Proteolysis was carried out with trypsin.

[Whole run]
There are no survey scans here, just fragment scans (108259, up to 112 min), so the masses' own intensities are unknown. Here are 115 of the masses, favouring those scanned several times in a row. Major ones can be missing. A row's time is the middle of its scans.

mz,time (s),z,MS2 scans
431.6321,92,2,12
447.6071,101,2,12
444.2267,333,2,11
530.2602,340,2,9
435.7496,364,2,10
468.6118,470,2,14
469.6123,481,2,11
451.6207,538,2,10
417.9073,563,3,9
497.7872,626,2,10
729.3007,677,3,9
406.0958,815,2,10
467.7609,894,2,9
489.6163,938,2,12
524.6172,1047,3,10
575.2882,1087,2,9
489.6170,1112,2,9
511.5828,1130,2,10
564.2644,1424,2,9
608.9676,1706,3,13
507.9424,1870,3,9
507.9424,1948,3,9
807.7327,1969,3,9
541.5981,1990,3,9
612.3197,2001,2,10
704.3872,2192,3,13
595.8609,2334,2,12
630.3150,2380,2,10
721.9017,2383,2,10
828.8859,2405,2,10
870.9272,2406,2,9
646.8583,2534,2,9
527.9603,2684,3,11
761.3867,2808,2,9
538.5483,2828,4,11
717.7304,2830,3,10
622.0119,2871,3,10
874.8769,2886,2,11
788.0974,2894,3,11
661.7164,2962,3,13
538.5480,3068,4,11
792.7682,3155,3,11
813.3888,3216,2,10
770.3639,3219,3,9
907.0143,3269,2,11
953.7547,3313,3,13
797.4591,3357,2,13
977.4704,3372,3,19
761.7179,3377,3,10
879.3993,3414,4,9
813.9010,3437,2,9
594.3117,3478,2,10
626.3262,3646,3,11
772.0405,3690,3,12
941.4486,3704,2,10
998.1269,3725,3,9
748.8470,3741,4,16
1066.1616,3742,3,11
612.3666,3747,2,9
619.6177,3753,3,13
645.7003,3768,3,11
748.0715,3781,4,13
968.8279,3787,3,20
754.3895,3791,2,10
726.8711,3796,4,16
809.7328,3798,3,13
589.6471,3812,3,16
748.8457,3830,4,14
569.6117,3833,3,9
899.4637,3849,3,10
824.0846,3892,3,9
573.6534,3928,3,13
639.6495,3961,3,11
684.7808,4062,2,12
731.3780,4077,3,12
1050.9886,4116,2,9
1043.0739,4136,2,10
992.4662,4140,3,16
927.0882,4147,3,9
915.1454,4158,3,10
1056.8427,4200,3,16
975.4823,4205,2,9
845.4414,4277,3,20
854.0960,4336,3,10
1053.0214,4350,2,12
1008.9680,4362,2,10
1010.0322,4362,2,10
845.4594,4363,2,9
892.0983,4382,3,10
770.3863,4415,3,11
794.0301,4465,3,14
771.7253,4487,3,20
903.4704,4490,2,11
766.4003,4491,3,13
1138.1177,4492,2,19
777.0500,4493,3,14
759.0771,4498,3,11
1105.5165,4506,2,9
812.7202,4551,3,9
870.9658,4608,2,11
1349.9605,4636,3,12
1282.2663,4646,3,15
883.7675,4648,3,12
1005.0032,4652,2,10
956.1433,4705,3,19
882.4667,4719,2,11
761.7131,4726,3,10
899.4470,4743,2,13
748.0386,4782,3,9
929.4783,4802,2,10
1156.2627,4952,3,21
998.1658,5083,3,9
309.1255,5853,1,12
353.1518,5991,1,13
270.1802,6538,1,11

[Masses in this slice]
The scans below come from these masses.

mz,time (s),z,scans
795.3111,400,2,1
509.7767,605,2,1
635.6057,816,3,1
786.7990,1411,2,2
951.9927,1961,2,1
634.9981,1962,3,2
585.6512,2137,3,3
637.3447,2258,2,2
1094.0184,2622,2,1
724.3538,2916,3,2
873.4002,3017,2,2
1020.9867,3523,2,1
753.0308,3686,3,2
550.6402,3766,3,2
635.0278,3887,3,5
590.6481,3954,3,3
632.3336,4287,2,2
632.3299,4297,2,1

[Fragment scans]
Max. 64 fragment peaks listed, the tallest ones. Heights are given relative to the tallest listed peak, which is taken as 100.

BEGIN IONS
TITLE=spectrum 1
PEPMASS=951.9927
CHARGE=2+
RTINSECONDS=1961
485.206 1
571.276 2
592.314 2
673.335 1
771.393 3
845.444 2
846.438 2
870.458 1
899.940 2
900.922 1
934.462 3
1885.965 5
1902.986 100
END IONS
Ranked matches:
#1 NVKDNTVVVENVNMVTK (fairly confident, 90%)
Explained peaks:
592.314 y5
934.462 y8
845.444 y15^2
571.276 b5
771.393 b7
870.458 b8
1902.986 p

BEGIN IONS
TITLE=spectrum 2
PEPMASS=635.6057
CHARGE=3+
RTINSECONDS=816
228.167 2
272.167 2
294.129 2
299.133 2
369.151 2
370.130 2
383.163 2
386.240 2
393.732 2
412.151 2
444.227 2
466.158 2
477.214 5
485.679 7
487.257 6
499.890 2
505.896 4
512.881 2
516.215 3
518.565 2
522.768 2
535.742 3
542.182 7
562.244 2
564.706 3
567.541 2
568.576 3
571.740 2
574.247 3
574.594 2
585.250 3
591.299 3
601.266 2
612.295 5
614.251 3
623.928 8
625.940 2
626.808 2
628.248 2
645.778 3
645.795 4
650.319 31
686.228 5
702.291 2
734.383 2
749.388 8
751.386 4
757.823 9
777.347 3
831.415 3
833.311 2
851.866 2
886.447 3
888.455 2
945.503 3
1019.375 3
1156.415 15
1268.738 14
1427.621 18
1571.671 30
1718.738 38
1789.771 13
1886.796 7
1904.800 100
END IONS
Ranked matches:
#1 DAFGSHSDSDHVYNTPR (confident, 99%)
Explained peaks:
272.167 y2
487.257 y4
650.319 y5
749.388 y6
886.447 y7
645.778 y11^2
1427.621 y12
757.823 y13^2
1571.671 y14
1718.738 y15
1789.771 y16
1019.375 b10
1156.415 b11
628.248 b12^2
535.742 y9-H2O^2
1904.800 p
369.151 int(GSHS)

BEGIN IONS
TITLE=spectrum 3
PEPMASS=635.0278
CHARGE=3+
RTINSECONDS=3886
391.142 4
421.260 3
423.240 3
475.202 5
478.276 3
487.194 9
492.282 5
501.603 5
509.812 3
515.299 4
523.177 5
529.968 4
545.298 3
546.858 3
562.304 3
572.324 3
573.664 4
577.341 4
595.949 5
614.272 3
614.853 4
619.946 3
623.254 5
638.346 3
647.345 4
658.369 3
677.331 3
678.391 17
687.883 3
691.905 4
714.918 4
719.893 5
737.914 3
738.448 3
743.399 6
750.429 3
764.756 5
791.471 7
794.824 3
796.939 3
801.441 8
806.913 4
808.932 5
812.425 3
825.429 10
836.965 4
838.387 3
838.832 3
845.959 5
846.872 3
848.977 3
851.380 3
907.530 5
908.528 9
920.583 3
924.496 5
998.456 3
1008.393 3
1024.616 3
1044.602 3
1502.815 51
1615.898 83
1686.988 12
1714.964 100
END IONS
Ranked matches:
#1 VINIHTIKPLDEELVVA (fairly confident, 95%)
Explained peaks:
845.959 y15^2
577.341 b5
678.391 b6
791.471 b7
1502.815 b13
1615.898 b14
1714.964 b15
907.530 b16^2
836.965 y15-H2O^2
743.399 b13-NH3^2
848.977 b15-H2O^2
478.276 int(INIH)

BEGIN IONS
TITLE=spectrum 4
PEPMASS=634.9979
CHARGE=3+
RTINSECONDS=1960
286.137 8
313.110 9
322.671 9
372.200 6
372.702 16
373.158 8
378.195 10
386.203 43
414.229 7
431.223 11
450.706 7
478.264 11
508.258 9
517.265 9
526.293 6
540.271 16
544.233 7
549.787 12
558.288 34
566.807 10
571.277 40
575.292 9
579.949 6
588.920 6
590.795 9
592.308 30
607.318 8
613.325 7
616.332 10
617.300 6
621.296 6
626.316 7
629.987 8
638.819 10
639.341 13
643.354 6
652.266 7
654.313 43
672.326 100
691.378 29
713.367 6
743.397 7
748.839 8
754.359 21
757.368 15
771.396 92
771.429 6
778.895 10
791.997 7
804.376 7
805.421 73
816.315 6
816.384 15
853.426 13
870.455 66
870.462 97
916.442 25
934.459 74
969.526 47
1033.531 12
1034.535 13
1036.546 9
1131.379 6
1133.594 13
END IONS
The same neutral mass as scan 1, at another charge and at about the same time. Recurring here: scan 1's b5, b7, b8, y5 and y8.
Ranked matches:
#1 NVKDNTVVVENVNMVTK (confident, 99%)
Explained peaks:
478.264 y4
592.308 y5
691.378 y6
805.421 y7
934.459 y8
1033.531 y9
517.265 y9^2
566.807 y10^2
616.332 y11^2
571.277 b5
672.326 b6
771.396 b7
386.203 b7^2
870.462 b8
969.526 b9
549.787 b10^2
713.367 b13^2
778.895 b14^2
575.292 y5-NH3
916.442 y8-H2O
508.258 y9-H2O^2
558.288 y10-NH3^2
607.318 y11-H2O^2
654.313 b6-H2O
754.359 b7-NH3
853.426 b8-NH3
743.397 a7
414.229 int(NTVV)
1034.535 y9 isotope

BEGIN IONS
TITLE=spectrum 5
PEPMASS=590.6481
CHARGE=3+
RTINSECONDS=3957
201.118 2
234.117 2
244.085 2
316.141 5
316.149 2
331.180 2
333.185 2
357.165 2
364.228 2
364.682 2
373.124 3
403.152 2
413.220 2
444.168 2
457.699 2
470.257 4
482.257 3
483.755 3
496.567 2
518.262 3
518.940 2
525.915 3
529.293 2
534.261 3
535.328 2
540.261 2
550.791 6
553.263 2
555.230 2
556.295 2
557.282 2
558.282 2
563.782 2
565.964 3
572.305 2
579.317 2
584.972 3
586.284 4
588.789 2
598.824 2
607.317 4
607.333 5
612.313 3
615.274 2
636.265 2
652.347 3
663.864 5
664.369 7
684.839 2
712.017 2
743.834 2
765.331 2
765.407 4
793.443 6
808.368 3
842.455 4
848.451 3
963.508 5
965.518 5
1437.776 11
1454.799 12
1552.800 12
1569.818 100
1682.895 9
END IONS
Ranked matches: unknown

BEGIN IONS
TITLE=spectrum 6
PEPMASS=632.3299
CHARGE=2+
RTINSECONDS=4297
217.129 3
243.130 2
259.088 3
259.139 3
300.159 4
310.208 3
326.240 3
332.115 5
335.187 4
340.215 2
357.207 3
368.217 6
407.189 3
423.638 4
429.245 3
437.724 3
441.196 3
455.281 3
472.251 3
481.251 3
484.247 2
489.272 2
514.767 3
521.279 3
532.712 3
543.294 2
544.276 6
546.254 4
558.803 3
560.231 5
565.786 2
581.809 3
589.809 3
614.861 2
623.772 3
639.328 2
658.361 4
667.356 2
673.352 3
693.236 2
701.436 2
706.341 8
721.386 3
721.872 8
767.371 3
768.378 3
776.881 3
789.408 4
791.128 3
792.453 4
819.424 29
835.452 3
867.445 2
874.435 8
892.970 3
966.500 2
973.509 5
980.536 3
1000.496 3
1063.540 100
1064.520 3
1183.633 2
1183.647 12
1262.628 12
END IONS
Ranked matches:
#1 TVPFIADLMEK (confident, 99%)
Explained peaks:
407.189 y3
706.341 y6
819.424 y7
966.500 y8
1063.540 y9
581.809 y10^2
429.245 int(PFIA)
544.276 int(PFIAD)

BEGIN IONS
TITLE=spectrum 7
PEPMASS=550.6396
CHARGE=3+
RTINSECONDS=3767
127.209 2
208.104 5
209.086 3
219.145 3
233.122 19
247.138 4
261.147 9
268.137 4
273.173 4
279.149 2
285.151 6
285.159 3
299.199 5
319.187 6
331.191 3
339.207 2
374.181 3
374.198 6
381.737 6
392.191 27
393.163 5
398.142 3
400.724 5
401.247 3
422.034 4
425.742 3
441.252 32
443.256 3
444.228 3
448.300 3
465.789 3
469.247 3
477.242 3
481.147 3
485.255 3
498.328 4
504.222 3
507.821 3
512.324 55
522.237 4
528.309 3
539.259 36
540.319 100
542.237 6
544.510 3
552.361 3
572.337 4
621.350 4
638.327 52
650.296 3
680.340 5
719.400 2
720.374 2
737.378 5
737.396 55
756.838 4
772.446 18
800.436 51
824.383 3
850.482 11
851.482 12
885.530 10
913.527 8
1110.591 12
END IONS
Ranked matches:
#1 RQVGVPYIVVFMNK (confident, 99%)
Explained peaks:
392.191 y3
539.259 y4
638.327 y5
737.396 y6
850.482 y7
425.742 y7^2
1110.591 y9
285.159 b2
441.252 b4
540.319 b5
319.187 b6^2
800.436 b7
400.724 b7^2
913.527 b8
374.181 y3-H2O
522.237 y4-NH3
720.374 y6-NH3
268.137 b2-NH3
621.350 b11-NH3^2
512.324 a5
285.151 int(QVG)
572.337 int(PYIVV)

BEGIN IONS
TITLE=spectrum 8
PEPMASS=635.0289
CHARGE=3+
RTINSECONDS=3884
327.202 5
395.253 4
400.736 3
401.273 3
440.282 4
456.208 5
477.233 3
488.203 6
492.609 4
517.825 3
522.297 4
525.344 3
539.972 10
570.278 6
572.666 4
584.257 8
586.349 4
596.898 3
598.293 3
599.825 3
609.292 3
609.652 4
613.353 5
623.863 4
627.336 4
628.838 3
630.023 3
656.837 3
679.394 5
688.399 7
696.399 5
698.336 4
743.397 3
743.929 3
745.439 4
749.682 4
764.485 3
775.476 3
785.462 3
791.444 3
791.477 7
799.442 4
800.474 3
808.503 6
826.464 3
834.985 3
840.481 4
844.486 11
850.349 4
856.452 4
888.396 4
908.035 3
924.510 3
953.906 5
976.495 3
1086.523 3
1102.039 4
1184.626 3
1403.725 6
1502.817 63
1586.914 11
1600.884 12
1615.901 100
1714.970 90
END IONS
Same neutral mass and time as scan 3, whose b7, b13, b14 and b15 recur. So it is probably the same peptide, though this scan can't settle it alone.
Ranked matches: unidentified

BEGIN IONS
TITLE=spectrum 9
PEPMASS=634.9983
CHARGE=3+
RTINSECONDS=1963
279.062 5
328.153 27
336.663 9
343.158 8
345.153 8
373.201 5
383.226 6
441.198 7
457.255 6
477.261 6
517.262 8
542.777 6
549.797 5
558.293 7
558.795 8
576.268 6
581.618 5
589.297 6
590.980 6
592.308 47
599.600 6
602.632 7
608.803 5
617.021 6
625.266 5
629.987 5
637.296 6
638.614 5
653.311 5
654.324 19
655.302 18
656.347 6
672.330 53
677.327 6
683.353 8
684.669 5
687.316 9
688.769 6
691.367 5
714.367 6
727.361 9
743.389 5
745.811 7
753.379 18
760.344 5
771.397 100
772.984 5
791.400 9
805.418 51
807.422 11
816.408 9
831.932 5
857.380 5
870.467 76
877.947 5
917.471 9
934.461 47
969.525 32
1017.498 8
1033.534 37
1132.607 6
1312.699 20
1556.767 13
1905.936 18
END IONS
The same precursor as scan 4 and at about the same time. Shared peaks include scan 4's b9, b10^2, y5, y6, y7, y8, y9 and y9^2.
Ranked matches:
#1 NVKDNTVVVENVNMVTK (confident, 99%)
Explained peaks:
592.308 y5
691.367 y6
805.418 y7
934.461 y8
1033.534 y9
517.262 y9^2
1132.607 y10
672.330 b6
336.663 b6^2
771.397 b7
870.467 b8
969.525 b9
549.797 b10^2
656.347 b12^2
1556.767 b14
558.293 y10-NH3^2
654.324 b6-H2O
655.302 b6-NH3
328.153 b6-NH3^2
753.379 b7-H2O
343.158 int(VEN)
558.795 y10-NH3^2 isotope

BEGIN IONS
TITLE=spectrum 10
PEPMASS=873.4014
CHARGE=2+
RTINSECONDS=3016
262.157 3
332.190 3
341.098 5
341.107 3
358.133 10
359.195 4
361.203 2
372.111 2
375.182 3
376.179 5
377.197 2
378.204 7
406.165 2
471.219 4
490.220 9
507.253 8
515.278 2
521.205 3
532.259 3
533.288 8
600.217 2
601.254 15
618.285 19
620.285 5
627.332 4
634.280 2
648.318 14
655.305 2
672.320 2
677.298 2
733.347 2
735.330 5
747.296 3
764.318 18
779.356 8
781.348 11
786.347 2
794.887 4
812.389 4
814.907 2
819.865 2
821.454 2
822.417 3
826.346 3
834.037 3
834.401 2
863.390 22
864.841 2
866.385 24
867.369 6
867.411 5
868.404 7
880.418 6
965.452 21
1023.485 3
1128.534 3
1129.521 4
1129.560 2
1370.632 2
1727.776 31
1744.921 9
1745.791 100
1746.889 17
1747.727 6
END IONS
Ranked matches:
#1 FLDNQYVSMDGVETK (confident, 99%)
Explained peaks:
377.197 y3
533.288 y5
648.318 y6
779.356 y7
866.385 y8
965.452 y9
1128.534 y10
1370.632 y12
376.179 b3
490.220 b4
618.285 b5
781.348 b6
880.418 b7
359.195 y3-H2O
515.278 y5-H2O
620.285 y11-NH3^2
677.298 y12-NH3^2
601.254 b5-NH3
764.318 b6-NH3
863.390 b7-NH3
1745.791 p
358.133 int(DNQ)
471.219 int(LDNQ)

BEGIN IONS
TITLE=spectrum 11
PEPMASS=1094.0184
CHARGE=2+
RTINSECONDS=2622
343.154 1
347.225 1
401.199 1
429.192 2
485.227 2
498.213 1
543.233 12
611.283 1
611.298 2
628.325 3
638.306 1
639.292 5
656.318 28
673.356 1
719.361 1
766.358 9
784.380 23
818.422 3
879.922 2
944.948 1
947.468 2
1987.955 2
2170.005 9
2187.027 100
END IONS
Ranked matches:
#1 AEVENIQPTEEEVNEEISK (fairly confident, 90%)
Explained peaks:
347.225 y3
719.361 y6
818.422 y7
947.468 y8
766.358 y13^2
879.922 y15^2
429.192 b4
543.233 b5
656.318 b6
784.380 b7
638.306 b6-H2O
639.292 b6-NH3
401.199 a4
628.325 a6
2187.027 p

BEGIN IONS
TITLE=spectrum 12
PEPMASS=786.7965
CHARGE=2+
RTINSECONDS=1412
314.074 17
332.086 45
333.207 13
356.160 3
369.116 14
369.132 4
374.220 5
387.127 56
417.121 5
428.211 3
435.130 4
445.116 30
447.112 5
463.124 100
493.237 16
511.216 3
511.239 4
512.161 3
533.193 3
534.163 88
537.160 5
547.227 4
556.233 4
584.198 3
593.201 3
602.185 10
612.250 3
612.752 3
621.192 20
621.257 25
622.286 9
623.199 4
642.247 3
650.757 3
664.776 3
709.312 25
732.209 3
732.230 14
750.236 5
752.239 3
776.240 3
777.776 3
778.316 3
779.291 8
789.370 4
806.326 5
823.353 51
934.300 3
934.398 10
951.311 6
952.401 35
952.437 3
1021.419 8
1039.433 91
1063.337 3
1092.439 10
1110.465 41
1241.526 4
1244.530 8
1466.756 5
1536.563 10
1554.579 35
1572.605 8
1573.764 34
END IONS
Ranked matches:
#1 C[+39.9949]TSMASENSEC[+57.0215]SVK (leaning, 70%)
#2 anything else (doubtful, 30%)
Explained peaks:
333.207 y3
493.237 y4
622.286 y5
709.312 y6
823.353 y7
952.401 y8
1039.433 y9
1110.465 y10
1241.526 y11
621.257 y11^2
664.776 y12^2
332.086 b3
463.124 b4
534.163 b5
621.192 b6
750.236 b7
951.311 b9
806.326 y7-NH3
934.398 y8-H2O
1021.419 y9-H2O
511.216 y9-H2O^2
1092.439 y10-H2O
547.227 y10-NH3^2
612.250 y11-H2O^2
612.752 y11-NH3^2
314.074 b3-H2O
445.116 b4-H2O
732.230 b7-H2O
934.300 b9-NH3
1063.337 b10-NH3
435.130 a4
593.201 a6
777.776 p-H2O^2

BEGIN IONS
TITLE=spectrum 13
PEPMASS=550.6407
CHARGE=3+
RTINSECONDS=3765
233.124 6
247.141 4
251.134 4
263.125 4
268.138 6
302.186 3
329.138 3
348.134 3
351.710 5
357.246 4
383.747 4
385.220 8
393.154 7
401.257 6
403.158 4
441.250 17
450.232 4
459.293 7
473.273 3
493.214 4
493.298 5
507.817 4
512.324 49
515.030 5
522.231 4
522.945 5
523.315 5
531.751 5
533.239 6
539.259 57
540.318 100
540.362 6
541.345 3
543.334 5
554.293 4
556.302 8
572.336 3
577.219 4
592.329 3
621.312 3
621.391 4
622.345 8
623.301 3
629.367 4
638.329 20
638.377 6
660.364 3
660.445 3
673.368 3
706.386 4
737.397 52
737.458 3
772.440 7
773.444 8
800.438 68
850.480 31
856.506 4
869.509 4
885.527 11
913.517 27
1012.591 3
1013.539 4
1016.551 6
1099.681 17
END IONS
Same precursor as scan 7 and at about the same time. Shared peaks include scan 7's b4, b5, b7, b8, y4, y5, y6 and y7.
Ranked matches:
#1 RQVGVPYIVVFMNK (confident, 99%)
Explained peaks:
539.259 y4
638.329 y5
737.397 y6
850.480 y7
1013.539 y8
441.250 b4
540.318 b5
800.438 b7
913.517 b8
1012.591 b9
522.231 y4-NH3
268.138 b2-NH3
512.324 a5
772.440 a7
885.527 a8
247.141 int(VF)
393.154 int(FMN)
459.293 int(IVVF)
473.273 int(VPYI)
572.336 int(PYIVV)

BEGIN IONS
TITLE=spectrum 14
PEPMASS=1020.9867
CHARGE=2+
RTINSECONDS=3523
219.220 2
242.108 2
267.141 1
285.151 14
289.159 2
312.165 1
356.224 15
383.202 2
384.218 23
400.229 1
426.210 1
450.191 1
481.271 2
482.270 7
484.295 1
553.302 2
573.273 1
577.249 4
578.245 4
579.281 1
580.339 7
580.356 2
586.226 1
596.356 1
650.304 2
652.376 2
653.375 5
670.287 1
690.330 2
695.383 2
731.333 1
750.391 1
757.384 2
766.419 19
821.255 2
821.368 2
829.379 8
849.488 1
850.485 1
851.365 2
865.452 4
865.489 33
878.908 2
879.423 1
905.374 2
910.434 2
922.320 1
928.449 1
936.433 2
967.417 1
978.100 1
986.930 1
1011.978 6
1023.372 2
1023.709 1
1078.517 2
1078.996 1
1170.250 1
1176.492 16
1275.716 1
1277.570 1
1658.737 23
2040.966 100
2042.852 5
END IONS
Ranked matches:
#1 AVNVPVWVPDNC[+57.0215]IQC[+57.0215]NR (confident, 99%)
Explained peaks:
289.159 y2
577.249 y4
690.330 y5
1176.492 y9
731.333 y11^2
829.379 y13^2
878.908 y14^2
285.151 b3
384.218 b4
481.271 b5
580.339 b6
766.419 b7
865.489 b8
267.141 b3-H2O
356.224 a4
1011.978 p-H2O^2
2040.966 p
383.202 int(PVW)
482.270 int(VPVW)

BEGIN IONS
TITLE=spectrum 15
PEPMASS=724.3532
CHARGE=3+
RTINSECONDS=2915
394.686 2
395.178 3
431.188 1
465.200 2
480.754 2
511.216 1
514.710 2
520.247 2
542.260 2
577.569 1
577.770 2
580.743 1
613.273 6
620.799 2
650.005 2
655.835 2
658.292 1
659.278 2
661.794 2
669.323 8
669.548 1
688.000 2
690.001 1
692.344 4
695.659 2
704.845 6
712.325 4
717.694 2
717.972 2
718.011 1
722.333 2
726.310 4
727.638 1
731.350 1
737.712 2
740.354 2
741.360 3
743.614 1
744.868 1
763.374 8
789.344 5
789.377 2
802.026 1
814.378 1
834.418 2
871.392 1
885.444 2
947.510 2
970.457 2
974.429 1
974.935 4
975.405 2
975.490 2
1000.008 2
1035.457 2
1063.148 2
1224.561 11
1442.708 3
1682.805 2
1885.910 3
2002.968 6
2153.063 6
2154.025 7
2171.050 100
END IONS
Ranked matches:
#1 PAFSEEAIGHNALAAGFQGQR (fairly confident, 90%)
Explained peaks:
692.344 y6
763.374 y7
834.418 y8
947.510 y9
2002.968 y19
520.247 b10^2
1224.561 b12
669.323 b13^2
704.845 b14^2
740.354 b15^2
731.350 b15-H2O^2
2171.050 p

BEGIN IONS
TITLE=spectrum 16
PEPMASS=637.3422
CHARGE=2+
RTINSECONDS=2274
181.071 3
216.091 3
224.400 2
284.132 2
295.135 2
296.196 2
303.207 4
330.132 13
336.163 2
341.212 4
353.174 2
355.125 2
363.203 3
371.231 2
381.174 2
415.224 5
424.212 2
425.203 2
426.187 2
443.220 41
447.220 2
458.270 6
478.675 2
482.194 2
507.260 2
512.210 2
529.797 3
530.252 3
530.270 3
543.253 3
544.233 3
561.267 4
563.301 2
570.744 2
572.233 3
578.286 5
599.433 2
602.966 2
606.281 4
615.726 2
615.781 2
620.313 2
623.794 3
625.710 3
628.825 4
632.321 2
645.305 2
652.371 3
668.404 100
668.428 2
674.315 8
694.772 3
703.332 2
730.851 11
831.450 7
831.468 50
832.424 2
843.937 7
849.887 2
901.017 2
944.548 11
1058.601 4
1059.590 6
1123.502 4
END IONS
Ranked matches:
#1 NTNIYPLSPVR (confident, 99%)
Explained peaks:
371.231 y3
458.270 y4
668.404 y6
831.468 y7
944.548 y8
1058.601 y9
529.797 y9^2
330.132 b3
443.220 b4
606.281 b5
703.332 b6
425.203 b4-H2O
426.187 b4-NH3
415.224 a4
578.286 a5
628.825 p-NH3^2

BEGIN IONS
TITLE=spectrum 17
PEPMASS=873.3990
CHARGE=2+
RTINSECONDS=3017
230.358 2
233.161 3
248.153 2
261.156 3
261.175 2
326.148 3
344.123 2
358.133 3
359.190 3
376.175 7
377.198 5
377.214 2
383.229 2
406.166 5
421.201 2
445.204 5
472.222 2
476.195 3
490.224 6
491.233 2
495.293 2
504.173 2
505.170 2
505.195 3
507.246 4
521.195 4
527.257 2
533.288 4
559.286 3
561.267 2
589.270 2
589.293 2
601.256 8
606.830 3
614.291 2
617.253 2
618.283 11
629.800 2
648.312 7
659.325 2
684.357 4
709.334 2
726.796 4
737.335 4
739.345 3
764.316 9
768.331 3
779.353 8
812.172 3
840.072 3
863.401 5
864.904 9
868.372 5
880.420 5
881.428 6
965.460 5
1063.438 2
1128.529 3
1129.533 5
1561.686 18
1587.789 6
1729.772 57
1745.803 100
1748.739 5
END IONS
Same precursor as scan 10 and at about the same time. Shared peaks include that scan's b5, b7, y3, y5, y6, y7, y9 and y10.
Ranked matches:
#1 FLDNQYVSMDGVETK (confident, 99%)
Explained peaks:
248.153 y2
377.198 y3
533.288 y5
648.312 y6
779.353 y7
965.460 y9
1128.529 y10
261.156 b2
490.224 b4
618.283 b5
880.420 b7
359.190 y3-H2O
472.222 b4-H2O
601.256 b5-NH3
764.316 b6-NH3
863.401 b7-NH3
233.161 a2
358.133 int(DNQ)
406.166 int(NQY)
521.195 int(DNQY)

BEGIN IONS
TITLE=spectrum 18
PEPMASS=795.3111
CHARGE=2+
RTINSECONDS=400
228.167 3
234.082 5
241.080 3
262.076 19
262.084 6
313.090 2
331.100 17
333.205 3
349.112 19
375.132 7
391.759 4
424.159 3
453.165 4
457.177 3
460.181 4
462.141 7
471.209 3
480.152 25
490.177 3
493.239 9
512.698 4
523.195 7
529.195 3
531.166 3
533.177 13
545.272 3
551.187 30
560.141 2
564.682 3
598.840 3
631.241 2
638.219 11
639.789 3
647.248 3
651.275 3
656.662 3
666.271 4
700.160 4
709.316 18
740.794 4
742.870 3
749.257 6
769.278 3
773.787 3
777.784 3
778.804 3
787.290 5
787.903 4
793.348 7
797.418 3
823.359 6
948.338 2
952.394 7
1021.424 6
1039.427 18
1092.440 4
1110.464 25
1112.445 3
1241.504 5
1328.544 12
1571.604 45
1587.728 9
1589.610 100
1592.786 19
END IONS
Ranked matches:
#1 C[+57.0215]TSMASENSEC[+57.0215]SVK (confident, 99%)
Explained peaks:
333.205 y3
493.239 y4
709.316 y6
823.359 y7
952.394 y8
1039.427 y9
1110.464 y10
1241.504 y11
1328.544 y12
262.084 b2
349.112 b3
480.152 b4
551.187 b5
638.219 b6
228.167 y2-H2O
1021.424 y9-H2O
1092.440 y10-H2O
331.100 b3-H2O
462.141 b4-H2O
533.177 b5-H2O
749.257 b7-H2O
523.195 a5
1589.610 p

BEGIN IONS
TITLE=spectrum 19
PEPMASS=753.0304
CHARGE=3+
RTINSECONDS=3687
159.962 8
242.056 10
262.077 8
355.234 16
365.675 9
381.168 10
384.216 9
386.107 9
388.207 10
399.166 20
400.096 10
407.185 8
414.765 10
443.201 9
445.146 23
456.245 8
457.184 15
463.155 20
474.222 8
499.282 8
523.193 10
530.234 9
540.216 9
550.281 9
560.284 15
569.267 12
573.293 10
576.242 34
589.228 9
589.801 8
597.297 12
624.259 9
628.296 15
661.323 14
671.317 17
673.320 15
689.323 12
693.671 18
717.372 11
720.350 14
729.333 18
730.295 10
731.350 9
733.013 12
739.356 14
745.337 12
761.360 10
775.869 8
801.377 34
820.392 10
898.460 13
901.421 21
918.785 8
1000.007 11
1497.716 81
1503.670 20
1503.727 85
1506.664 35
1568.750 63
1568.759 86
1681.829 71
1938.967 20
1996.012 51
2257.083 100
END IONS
Ranked matches:
#1 TC[+57.0215]GGSLIAPDWVVTAGHC[+57.0215]ISR (fairly confident, 90%)
Explained peaks:
729.333 y6
901.421 y8
550.281 y10^2
1497.716 y13
1568.759 y14
1681.829 y15
1938.967 y18
1996.012 y19
463.155 b5
576.242 b6
689.323 b7
775.869 y14-H2O^2
445.146 b5-H2O
671.317 b7-H2O
661.323 a7
597.297 int(PDWVV)

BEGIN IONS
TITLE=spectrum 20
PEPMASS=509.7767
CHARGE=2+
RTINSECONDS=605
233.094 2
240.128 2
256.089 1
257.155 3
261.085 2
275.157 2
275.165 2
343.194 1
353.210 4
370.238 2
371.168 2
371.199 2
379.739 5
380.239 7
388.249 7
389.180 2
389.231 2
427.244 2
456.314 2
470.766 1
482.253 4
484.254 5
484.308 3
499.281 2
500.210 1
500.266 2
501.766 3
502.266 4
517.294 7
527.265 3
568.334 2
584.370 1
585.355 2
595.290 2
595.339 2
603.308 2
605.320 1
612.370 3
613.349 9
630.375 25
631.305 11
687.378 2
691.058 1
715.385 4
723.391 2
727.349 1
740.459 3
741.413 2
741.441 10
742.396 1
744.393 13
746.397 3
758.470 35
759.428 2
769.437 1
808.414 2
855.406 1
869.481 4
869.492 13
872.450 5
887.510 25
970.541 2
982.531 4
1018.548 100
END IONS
Ranked matches:
#1 MEKLELQK (confident, 99%)
Explained peaks:
275.165 y2
388.249 y3
517.294 y4
630.375 y5
758.470 y6
379.739 y6^2
887.510 y7
261.085 b2
389.180 b3
502.266 b4
631.305 b5
744.393 b6
872.450 b7
499.281 y4-H2O
500.266 y4-NH3
612.370 y5-H2O
613.349 y5-NH3
740.459 y6-H2O
741.441 y6-NH3
869.492 y7-H2O
371.168 b3-H2O
484.254 b4-H2O
233.094 a2
603.308 a5
1018.548 p
484.308 int(KLEL)

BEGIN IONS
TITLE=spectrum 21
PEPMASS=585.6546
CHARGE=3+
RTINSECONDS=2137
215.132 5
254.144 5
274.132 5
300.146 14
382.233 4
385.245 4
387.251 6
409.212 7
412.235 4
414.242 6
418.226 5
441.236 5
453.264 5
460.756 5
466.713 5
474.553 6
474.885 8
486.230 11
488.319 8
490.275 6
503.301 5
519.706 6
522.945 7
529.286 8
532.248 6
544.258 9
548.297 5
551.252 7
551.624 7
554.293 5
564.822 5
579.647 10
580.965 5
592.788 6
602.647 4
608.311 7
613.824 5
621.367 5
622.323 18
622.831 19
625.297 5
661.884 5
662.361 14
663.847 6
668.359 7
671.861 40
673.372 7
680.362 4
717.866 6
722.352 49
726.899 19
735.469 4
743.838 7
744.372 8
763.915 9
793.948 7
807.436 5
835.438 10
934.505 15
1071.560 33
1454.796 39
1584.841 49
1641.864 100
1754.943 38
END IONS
Ranked matches:
#1 LGELVATHVIPRPHTD (confident, 99%)
Explained peaks:
625.297 y5
722.352 y6
835.438 y7
418.226 y7^2
934.505 y8
1071.560 y9
622.323 y11^2
671.861 y12^2
1584.841 y14
1641.864 y15
460.756 b9^2
409.212 y7-H2O^2
579.647 p-H2O^3
1754.943 p
385.245 int(LVAT)
622.831 y11^2 isotope

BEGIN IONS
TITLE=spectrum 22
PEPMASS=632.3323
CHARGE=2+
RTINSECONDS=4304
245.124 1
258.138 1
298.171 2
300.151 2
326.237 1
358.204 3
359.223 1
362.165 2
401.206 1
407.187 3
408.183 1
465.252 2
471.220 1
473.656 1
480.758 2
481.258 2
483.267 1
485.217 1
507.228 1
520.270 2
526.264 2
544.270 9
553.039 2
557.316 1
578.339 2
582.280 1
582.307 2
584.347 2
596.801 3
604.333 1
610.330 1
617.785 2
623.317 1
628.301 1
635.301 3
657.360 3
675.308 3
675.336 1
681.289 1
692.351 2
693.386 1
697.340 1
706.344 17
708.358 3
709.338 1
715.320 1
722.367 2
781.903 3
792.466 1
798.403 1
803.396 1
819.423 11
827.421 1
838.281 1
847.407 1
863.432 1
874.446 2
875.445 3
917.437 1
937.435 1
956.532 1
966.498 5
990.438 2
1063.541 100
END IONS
The same precursor as scan 6 and at about the same time. Shared peaks include that scan's y3, y6, y7, y8 and y9.
Ranked matches:
#1 TVPFIADLMEK (confident, 99%)
Explained peaks:
407.187 y3
520.270 y4
635.301 y5
706.344 y6
819.423 y7
966.498 y8
1063.541 y9
298.171 b3
401.206 y7-H2O^2
623.317 p-H2O^2
300.151 int(IAD)
544.270 int(PFIAD)

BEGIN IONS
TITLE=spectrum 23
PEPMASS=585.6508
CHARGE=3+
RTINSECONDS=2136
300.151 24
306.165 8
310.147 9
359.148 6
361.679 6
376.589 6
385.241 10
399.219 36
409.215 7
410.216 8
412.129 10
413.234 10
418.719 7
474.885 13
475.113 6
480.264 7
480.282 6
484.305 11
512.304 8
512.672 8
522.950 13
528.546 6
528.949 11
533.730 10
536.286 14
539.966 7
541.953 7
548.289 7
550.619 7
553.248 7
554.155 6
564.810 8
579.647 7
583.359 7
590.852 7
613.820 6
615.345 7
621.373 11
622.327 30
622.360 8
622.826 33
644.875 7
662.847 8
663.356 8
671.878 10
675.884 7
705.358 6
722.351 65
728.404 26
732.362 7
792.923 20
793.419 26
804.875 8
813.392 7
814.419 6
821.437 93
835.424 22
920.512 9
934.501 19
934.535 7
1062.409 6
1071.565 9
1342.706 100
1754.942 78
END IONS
Same precursor as scan 21 and at about the same time. Recurring here: scan 21's y6, y7, y8, y9 and y11^2.
Ranked matches:
#1 LGELVATHVIPRPHTD (confident, 99%)
Explained peaks:
722.351 y6
361.679 y6^2
835.424 y7
934.501 y8
1071.565 y9
536.286 y9^2
622.327 y11^2
1342.706 y12
728.404 y13^2
792.923 y14^2
528.949 y14^3
300.151 b3
413.234 b4
512.304 b5
821.437 b8
920.512 b9
409.215 y7-H2O^2
613.820 y11-NH3^2
662.847 y12-H2O^2
663.356 y12-NH3^2
385.241 a4
579.647 p-H2O^3
1754.942 p
310.147 int(ATH)
399.219 int(GELV)
622.826 y11^2 isotope
793.419 y14^2 isotope

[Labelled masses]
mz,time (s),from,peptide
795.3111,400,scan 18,C[+57.0215]TSMASENSEC[+57.0215]SVK
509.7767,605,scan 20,MEKLELQK
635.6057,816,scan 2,DAFGSHSDSDHVYNTPR
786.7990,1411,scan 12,C[+39.9949]TSMASENSEC[+57.0215]SVK (uncertain)
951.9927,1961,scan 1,NVKDNTVVVENVNMVTK
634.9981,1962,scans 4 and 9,NVKDNTVVVENVNMVTK
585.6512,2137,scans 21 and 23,LGELVATHVIPRPHTD
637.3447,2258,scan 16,NTNIYPLSPVR
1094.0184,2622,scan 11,AEVENIQPTEEEVNEEISK
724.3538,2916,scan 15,PAFSEEAIGHNALAAGFQGQR
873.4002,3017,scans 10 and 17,FLDNQYVSMDGVETK
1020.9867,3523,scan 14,AVNVPVWVPDNC[+57.0215]IQC[+57.0215]NR
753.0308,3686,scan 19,TC[+57.0215]GGSLIAPDWVVTAGHC[+57.0215]ISR
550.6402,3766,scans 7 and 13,RQVGVPYIVVFMNK
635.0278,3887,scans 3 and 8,VINIHTIKPLDEELVVA
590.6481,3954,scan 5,not assigned
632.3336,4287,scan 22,TVPFIADLMEK
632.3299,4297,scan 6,TVPFIADLMEK